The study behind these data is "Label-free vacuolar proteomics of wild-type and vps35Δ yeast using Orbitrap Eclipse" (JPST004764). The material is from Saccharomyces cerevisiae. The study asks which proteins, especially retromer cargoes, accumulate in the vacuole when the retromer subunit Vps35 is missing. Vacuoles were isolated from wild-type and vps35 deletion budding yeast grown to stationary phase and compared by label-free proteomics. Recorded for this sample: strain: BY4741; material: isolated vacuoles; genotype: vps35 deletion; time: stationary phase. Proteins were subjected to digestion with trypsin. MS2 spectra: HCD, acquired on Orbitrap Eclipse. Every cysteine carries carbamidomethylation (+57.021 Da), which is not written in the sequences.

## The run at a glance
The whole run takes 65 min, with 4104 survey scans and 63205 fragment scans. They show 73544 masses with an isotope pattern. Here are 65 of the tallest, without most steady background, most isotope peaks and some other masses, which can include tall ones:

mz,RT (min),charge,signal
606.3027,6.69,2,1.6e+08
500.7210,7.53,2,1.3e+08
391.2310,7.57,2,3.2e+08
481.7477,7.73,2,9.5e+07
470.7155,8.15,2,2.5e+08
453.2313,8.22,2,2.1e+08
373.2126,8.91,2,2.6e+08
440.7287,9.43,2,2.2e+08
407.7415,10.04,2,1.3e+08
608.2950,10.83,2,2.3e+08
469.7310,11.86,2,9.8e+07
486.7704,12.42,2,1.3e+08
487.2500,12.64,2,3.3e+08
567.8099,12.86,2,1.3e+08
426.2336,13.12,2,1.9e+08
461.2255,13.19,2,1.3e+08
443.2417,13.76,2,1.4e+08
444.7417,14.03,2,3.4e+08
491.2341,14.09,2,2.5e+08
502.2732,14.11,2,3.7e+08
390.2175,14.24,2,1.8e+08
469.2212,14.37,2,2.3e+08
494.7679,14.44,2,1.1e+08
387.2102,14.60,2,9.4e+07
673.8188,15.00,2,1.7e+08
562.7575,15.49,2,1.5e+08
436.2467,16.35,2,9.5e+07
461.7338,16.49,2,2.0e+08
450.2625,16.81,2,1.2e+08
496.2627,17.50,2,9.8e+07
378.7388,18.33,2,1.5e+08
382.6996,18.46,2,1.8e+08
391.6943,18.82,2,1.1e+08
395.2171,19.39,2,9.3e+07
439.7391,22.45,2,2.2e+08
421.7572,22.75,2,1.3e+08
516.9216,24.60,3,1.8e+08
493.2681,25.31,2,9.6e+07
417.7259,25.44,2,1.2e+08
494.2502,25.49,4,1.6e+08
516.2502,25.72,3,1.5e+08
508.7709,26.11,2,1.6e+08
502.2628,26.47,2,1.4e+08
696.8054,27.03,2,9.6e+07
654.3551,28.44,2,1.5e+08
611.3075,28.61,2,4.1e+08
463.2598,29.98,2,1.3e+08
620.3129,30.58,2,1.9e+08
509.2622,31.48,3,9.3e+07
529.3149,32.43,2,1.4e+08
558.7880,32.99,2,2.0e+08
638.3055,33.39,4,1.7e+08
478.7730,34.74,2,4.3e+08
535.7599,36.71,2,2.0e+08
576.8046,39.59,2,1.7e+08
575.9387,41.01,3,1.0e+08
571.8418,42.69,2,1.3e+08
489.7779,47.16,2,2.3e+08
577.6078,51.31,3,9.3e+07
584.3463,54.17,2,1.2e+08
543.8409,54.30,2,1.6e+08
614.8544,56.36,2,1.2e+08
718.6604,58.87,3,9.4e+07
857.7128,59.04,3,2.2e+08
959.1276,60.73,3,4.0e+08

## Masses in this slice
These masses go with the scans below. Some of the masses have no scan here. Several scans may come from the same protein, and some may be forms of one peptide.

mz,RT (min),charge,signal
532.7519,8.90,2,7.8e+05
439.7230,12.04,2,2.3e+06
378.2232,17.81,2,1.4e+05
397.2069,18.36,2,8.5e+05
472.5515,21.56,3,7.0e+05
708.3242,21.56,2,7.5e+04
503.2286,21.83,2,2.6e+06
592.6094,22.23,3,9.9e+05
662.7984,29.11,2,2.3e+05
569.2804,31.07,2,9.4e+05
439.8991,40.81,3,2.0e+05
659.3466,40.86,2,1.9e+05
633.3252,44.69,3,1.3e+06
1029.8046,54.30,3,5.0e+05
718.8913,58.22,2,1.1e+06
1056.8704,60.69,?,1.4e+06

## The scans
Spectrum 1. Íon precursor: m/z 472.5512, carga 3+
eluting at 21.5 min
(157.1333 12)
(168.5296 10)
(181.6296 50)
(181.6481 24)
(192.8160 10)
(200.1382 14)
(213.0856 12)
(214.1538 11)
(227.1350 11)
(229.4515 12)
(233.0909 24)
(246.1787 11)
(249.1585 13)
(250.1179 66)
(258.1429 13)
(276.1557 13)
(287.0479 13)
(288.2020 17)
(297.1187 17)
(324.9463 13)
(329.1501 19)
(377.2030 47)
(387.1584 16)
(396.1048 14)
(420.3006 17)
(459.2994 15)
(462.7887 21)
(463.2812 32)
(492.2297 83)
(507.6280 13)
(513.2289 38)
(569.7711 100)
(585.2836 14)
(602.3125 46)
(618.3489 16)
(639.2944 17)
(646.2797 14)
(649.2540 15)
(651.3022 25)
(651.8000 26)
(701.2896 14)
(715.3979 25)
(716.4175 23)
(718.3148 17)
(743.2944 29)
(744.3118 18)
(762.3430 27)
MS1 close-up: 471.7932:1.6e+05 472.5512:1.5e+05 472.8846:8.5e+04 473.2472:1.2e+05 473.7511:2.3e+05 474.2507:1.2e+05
Annotation: 276.1557 y2+ +EK, 377.2030 y3+ +T, 492.2297 y4+ +D, 639.2944 y5+ +F, 513.2289 y8++ +RDD, 569.7711 y9++ +I, 651.3022 y10++ +Y, 258.1429 y2-H2O+, 250.1179 a2+, 387.1584 internal RDD, 651.8000 y10++ M+1
Matches:
1. NYIRDDFDTEK	very strong, 99%
Source protein: Chitobiosyldiphosphodolichol beta-mannosyltransferase (ALG1, P16661)

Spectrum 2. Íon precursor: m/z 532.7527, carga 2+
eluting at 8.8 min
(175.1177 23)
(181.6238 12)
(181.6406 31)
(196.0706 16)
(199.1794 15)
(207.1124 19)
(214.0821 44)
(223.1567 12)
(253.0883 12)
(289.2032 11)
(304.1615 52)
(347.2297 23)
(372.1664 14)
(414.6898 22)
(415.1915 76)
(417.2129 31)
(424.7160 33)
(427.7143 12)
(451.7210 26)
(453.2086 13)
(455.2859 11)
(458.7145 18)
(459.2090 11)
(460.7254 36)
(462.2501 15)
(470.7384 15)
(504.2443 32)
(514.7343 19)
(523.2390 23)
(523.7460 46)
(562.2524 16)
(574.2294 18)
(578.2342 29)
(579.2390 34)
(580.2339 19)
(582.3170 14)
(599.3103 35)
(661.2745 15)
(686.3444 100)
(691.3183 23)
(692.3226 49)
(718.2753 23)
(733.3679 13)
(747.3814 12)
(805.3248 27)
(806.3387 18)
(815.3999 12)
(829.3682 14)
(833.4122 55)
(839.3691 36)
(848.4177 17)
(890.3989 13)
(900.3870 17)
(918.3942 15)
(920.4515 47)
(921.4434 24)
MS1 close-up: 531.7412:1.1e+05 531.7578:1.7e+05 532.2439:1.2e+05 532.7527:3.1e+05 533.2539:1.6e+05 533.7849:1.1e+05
Annotation: 347.2297 y3+ +SIK, 462.2501 y4+ +D, 599.3103 y5+ +H, 686.3444 y6+ +S, 833.4122 y7+ +F, 417.2129 y7++, 920.4515 y8+ +S, 460.7254 y8++, 504.2443 y9++ +S, 718.2753 b7+, 805.3248 b8+ +S, 918.3942 b9+ +I, 815.3999 y7-H2O+, 451.7210 y8-H2O++, 214.0821 b3-H2O+, 900.3870 b9-H2O+, 890.3989 a9+, 523.7460 precursor-H2O++, 372.1664 internal FSH, 453.2086 internal HDSI
Matches:
1. GSSFSHDSIK	very strong, 99%
Source protein: Partitioning protein REP1 (REP1, P03871)

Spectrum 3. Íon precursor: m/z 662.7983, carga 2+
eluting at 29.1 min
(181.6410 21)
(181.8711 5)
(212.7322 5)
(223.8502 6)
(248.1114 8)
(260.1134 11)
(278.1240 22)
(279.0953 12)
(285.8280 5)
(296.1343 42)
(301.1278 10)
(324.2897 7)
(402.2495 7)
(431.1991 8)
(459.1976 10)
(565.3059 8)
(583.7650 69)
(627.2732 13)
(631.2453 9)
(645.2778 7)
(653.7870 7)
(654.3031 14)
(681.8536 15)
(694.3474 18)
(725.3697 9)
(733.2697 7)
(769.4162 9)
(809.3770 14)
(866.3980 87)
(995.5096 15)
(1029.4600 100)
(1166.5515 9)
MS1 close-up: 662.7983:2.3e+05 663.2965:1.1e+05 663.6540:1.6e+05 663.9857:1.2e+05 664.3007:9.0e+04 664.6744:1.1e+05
Annotation: 402.2495 y3+ +INR, 565.3059 y4+ +Y, 694.3474 y5+ +E, 809.3770 y6+ +D, 866.3980 y7+ +G, 1029.4600 y8+ +Y, 583.7650 y9++ +H, 627.2732 y10++ +S, 296.1343 b3+ +ASH, 459.1976 b4+ +Y, 631.2453 b6+ +GD, 278.1240 b3-H2O+, 431.1991 a4+, 653.7870 precursor-H2O++, 301.1278 internal HY
Matches:
1. ASHYGDEYINR	very strong, 99%
Source protein: C-8 sterol isomerase ERG2 (ERG2, P32352)

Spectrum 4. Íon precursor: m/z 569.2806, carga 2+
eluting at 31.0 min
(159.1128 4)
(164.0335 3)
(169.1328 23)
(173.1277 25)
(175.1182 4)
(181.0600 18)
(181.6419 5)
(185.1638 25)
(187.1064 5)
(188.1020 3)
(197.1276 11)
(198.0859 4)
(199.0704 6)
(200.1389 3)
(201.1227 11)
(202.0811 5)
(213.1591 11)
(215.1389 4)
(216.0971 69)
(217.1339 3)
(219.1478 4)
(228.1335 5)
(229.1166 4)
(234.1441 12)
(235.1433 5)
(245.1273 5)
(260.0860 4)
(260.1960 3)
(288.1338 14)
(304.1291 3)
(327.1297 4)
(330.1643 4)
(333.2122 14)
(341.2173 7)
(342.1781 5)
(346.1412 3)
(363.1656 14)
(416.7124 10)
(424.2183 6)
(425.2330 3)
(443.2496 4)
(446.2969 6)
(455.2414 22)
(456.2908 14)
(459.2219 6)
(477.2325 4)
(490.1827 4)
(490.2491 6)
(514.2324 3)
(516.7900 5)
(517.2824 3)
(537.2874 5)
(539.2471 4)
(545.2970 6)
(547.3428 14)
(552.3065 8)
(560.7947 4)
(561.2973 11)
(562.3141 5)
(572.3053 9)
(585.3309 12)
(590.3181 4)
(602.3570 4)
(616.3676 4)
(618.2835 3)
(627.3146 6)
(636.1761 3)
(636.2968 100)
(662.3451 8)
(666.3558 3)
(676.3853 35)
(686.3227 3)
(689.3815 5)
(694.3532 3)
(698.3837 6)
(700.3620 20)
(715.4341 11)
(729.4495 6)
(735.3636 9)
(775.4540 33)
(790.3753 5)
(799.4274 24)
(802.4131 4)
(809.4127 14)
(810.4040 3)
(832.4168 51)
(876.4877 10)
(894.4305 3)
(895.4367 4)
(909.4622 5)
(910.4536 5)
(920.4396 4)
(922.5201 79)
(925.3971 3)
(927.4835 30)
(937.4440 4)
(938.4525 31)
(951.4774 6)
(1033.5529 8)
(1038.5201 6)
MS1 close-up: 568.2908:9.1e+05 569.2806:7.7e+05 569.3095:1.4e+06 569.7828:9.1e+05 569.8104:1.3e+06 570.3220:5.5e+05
Annotation: 424.2183 y3+ +NYK, 539.2471 y4+ +D, 636.2968 y5+ +P, 735.3636 y6+ +V, 832.4168 y7+ +P, 416.7124 y7++, 490.2491 y8++ +F, 618.2835 y5-H2O+, 288.1338 b3-H2O+
Matches:
1. GTFPVPDNYK	very strong, 99%
Source protein: Partitioning protein REP1 (REP1, P03871)

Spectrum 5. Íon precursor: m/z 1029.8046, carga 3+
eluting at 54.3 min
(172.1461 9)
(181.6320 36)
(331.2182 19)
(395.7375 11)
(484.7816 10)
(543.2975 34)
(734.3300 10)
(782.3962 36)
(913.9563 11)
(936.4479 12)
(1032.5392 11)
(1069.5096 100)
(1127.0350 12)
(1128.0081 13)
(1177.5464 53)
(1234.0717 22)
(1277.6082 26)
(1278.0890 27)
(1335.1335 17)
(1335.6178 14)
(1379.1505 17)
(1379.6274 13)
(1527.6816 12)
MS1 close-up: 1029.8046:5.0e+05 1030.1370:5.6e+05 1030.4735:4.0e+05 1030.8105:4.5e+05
Annotation: 331.2182 y2+ +RR, 543.2975 y4+ +PD, 1069.5096 y18++, 1127.0350 y19++ +D, 1177.5464 y20++ +T, 1234.0717 y21++ +I, 1277.6082 y22++ +S, 734.3300 b8+
Matches:
1. GSSTSNSITDPESSYLNSNDLLFDPDRR	strong, 90%
Source protein: Nucleoporin NUP100/NSP100 (NUP100, Q02629)

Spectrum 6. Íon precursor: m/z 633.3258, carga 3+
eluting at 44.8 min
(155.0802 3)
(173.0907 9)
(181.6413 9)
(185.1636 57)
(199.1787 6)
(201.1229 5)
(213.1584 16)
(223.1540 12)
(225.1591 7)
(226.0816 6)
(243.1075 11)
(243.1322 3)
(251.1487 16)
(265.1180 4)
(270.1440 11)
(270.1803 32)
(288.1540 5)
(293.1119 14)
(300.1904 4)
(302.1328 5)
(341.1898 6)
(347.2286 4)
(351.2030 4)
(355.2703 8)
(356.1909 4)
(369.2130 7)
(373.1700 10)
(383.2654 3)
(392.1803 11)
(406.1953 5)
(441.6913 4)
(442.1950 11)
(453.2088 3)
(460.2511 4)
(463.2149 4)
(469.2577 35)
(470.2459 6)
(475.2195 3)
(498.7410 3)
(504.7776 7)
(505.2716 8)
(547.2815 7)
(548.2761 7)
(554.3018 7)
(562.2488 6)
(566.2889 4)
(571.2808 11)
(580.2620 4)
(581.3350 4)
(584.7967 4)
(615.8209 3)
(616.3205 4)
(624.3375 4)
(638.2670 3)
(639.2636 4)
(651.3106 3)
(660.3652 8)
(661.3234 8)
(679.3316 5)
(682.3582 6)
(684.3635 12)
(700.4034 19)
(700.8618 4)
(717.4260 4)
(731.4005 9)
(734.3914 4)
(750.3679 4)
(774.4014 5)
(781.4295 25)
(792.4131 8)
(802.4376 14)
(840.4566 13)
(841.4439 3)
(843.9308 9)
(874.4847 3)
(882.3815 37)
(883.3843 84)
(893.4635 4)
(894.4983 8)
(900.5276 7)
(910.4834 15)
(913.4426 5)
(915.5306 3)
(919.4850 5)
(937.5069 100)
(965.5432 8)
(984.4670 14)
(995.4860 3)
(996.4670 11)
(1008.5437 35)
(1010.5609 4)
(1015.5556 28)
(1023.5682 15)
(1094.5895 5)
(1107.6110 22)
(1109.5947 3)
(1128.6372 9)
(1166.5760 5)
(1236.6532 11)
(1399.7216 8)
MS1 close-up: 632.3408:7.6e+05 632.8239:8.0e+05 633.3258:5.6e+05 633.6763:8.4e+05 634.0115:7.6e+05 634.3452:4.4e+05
Annotation: no assignments
Matches: unidentified

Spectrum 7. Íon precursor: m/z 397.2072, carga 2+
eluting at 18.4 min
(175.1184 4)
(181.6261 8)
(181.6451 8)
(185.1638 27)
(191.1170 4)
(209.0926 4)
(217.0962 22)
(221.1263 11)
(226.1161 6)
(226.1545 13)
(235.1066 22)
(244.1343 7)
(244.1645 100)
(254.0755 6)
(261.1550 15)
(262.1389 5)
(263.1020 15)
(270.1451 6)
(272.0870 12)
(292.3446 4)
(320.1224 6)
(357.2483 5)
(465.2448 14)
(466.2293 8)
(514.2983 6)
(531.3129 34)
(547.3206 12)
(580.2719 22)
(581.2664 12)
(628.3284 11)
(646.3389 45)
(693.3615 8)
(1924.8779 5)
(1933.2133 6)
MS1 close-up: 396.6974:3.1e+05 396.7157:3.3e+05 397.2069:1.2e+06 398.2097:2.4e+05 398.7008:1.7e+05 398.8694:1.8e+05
Annotation: 244.1645 y2+ +PK, 357.2483 y3+ +L, 531.3129 y5+ +SS, 646.3389 y6+ +D, 263.1020 b2+ +FD, 226.1545 y2-H2O+, 628.3284 y6-H2O+, 235.1066 a2+
Matches:
1. FDSSLPK	strong, 95%
Source protein: Chitobiosyldiphosphodolichol beta-mannosyltransferase (ALG1, P16661)

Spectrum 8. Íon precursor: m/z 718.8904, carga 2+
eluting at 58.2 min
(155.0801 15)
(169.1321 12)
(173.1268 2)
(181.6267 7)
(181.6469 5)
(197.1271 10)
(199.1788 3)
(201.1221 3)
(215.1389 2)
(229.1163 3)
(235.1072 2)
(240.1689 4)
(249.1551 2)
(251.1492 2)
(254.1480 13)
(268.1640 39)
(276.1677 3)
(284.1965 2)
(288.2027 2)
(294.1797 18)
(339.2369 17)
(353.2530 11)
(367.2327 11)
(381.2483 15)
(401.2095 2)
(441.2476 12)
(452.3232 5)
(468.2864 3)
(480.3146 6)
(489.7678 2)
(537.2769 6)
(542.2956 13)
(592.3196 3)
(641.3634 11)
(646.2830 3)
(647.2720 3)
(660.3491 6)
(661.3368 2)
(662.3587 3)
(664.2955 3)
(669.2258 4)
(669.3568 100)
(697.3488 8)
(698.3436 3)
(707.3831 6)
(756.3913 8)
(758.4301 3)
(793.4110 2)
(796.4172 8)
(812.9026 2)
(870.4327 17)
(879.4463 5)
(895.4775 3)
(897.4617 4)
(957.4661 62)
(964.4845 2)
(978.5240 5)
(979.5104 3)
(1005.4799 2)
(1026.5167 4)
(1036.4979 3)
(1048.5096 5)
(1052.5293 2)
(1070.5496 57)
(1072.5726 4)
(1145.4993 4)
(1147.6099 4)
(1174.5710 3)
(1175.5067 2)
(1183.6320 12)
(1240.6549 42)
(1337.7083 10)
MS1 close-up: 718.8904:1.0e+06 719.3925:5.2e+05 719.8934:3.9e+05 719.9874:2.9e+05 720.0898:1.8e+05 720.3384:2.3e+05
Annotation: 294.1797 y2+ +FK, 441.2476 y3+ +F, 542.2956 y4+ +T, 641.3634 y5+ +V, 756.3913 y6+ +D, 870.4327 y7+ +N, 957.4661 y8+ +S, 1070.5496 y9+ +L, 1183.6320 y10+ +L, 592.3196 y10++, 1240.6549 y11+ +G, 1337.7083 y12+ +P, 669.3568 y12++, 197.1271 b2+ +VP, 254.1480 b3+ +G, 367.2327 b4+ +L, 480.3146 b5+ +L, 796.4172 b8+ +SND, 895.4775 b9+ +V, 276.1677 y2-H2O+, 1052.5293 y9-H2O+, 660.3491 y12-H2O++, 978.5240 b10-H2O+, 979.5104 b10-NH3+, 169.1321 a2+, 339.2369 a4+, 452.3232 a5+, 155.0801 internal PG, 173.1268 internal LS-CO, 201.1221 internal LS, 268.1640 internal PGL, 284.1965 internal GLL, 381.2483 internal PGLL
Matches:
1. VPGLLSNDVTFFK	very strong, 99%
Source protein: Nucleoporin NUP100/NSP100 (NUP100, Q02629)

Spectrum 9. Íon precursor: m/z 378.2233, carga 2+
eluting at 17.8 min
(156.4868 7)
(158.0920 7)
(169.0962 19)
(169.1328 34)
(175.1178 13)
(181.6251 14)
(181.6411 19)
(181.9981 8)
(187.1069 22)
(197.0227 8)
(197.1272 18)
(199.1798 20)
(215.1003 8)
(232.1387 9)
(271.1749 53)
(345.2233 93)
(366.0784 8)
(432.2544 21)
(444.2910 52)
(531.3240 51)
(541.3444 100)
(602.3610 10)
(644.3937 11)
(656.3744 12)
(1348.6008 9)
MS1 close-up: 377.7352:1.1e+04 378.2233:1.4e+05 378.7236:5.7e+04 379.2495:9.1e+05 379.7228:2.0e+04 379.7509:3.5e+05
Annotation: 175.1178 y1+ +R, 232.1387 y2+ +G, 345.2233 y3+ +L, 444.2910 y4+ +V, 541.3444 y5+ +P, 271.1749 y5++, 656.3744 y6+ +D, 215.1003 b2+ +VD, 158.0920 y1-NH3+, 187.1069 a2+, 169.1328 internal PV-CO, 197.1272 internal PV
Matches:
1. VDPVLGR	very strong, 99%
Source protein: Small ribosomal subunit protein uS15m (MRPS28, P21771)

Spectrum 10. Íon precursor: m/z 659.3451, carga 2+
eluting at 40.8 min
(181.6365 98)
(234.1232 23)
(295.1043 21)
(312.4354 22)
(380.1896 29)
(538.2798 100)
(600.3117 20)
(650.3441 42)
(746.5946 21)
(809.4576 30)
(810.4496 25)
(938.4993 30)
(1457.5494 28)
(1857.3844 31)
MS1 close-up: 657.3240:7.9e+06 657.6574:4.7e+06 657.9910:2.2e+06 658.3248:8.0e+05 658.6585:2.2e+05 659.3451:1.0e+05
Annotation: 809.4576 y7+, 938.4993 y8+ +E, 538.2798 y9++ +H, 380.1896 b3+ +ELH, 650.3441 precursor-H2O++
Matches:
1. ELHESLIFAMK	strong, 90%
Source protein: Chitobiosyldiphosphodolichol beta-mannosyltransferase (ALG1, P16661)

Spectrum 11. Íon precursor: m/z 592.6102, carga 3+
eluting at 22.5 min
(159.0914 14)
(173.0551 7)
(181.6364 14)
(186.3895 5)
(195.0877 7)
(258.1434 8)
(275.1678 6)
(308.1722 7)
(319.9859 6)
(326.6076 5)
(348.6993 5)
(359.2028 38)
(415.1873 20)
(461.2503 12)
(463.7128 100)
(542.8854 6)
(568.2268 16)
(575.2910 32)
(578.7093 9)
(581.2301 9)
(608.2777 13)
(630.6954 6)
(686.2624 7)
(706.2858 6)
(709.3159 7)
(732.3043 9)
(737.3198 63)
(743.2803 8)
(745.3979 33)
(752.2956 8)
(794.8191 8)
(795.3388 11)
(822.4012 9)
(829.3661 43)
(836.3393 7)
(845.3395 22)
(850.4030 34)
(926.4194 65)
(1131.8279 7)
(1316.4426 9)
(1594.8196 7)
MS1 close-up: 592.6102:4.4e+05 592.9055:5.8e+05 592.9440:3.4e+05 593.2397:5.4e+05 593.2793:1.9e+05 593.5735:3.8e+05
Annotation: 359.2028 y3+ +PSR, 829.3661 y7+, 415.1873 y7++, 926.4194 y8+ +P, 463.7128 y8++, 195.0877 b2+ +GH, 308.1722 b3+ +I, 608.2777 b6+ +GDQ, 737.3198 b7+ +E, 850.4030 b8+ +L, 709.3159 b13++, 173.0551 internal GD, 568.2268 internal PPEED
Matches:
1. GHIGDQELPPEEDPSR	very strong, 99%
Source protein: Partitioning protein REP1 (REP1, P03871)

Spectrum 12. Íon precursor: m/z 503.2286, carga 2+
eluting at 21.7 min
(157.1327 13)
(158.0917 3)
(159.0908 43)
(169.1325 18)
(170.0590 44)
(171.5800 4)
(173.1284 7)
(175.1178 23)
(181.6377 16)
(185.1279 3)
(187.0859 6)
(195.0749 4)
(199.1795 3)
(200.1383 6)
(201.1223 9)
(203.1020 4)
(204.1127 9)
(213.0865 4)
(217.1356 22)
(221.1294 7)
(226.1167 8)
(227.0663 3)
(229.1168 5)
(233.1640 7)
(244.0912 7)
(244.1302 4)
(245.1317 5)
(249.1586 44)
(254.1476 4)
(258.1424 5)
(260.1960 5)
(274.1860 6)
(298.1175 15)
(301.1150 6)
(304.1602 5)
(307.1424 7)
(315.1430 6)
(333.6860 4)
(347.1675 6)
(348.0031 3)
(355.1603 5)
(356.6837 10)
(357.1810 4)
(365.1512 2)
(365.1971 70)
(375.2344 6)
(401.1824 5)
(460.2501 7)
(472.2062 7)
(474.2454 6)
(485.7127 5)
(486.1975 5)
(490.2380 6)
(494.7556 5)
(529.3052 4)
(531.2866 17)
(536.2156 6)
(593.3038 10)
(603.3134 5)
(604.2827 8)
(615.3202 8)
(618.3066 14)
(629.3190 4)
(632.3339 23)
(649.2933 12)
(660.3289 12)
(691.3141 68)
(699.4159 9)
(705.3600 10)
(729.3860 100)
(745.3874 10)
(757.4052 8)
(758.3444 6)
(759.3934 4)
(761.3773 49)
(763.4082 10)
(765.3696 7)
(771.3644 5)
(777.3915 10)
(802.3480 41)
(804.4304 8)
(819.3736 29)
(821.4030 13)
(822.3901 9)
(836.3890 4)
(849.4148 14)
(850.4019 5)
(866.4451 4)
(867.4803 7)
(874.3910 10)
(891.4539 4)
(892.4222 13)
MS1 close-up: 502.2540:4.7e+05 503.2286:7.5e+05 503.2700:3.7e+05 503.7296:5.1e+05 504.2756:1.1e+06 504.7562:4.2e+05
Annotation: 175.1178 y1+ +R, 304.1602 y2+ +E, 490.2380 y3+ +W, 604.2827 y4+ +N, 691.3141 y5+ +S, 819.3736 y6+ +Q, 315.1430 b2+ +WQ, 158.0917 y1-NH3+, 802.3480 y6-NH3+, 401.1824 y6-H2O++, 298.1175 b2-NH3+, 159.0908 imm W
Matches:
1. WQSNWER	very strong, 99%
Source protein: Chitobiosyldiphosphodolichol beta-mannosyltransferase (ALG1, P16661)

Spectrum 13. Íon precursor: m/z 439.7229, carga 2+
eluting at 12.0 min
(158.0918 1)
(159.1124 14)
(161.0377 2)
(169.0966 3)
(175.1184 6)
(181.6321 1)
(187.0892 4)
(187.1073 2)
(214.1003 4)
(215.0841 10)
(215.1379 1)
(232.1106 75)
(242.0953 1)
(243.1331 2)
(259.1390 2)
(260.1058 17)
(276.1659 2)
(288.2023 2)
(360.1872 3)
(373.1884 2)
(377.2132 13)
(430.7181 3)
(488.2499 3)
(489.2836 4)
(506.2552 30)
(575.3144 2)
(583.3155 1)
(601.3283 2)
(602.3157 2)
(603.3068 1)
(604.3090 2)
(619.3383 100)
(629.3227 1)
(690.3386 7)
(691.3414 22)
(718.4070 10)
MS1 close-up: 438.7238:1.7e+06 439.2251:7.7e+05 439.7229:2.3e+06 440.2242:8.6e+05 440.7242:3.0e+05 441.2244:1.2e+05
Annotation: 175.1184 y1+ +R, 276.1659 y2+ +T, 377.2132 y3+ +T, 506.2552 y4+ +E, 619.3383 y5+ +I, 718.4070 y6+ +V, 260.1058 b2+ +CV, 373.1884 b3+ +I, 158.0918 y1-NH3+, 259.1390 y2-NH3+, 360.1872 y3-NH3+, 488.2499 y4-H2O+, 601.3283 y5-H2O+, 602.3157 y5-NH3+, 242.0953 b2-H2O+, 232.1106 a2+, 430.7181 precursor-H2O++, 215.1379 internal IE-CO, 243.1331 internal IE
Matches:
1. CVIETTR	very strong, 99%
Source protein: Partitioning protein REP1 (REP1, P03871)

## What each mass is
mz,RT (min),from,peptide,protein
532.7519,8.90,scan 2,GSSFSHDSIK,REP1
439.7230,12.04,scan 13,CVIETTR,REP1
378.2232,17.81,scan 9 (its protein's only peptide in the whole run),VDPVLGR,MRPS28 (rests on one peptide)
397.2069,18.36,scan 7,FDSSLPK,ALG1
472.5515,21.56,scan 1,NYIRDDFDTEK,ALG1
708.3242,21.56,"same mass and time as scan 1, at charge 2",NYIRDDFDTEK,ALG1
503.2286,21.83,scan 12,WQSNWER,ALG1
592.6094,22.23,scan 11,GHIGDQELPPEEDPSR,REP1
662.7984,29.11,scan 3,ASHYGDEYINR,ERG2
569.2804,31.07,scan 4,GTFPVPDNYK,REP1
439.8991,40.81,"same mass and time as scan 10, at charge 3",ELHESLIFAMK,ALG1
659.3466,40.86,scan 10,ELHESLIFAMK,ALG1
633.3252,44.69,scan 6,no label,-
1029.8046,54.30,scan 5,GSSTSNSITDPESSYLNSNDLLFDPDRR,NUP100
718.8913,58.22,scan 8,VPGLLSNDVTFFK,NUP100
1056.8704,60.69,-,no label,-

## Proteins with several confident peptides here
- Scans 1, 7, 10 and 12: 4 peptides of Chitobiosyldiphosphodolichol beta-mannosyltransferase (ALG1, P16661). These scans cover residues 253-263, 297-303, 404-414 and 434-440 of its 449 residues.
- Scans 2, 4, 11 and 13: 4 peptides of Partitioning protein REP1 (REP1, P03871). These scans cover residues 28-44, 213-228 and 319-328 of its 373 residues.
- Scans 5 and 8: 2 peptides of Nucleoporin NUP100/NSP100 (NUP100, Q02629). These scans cover residues 679-706 and 802-814 of its 959 residues.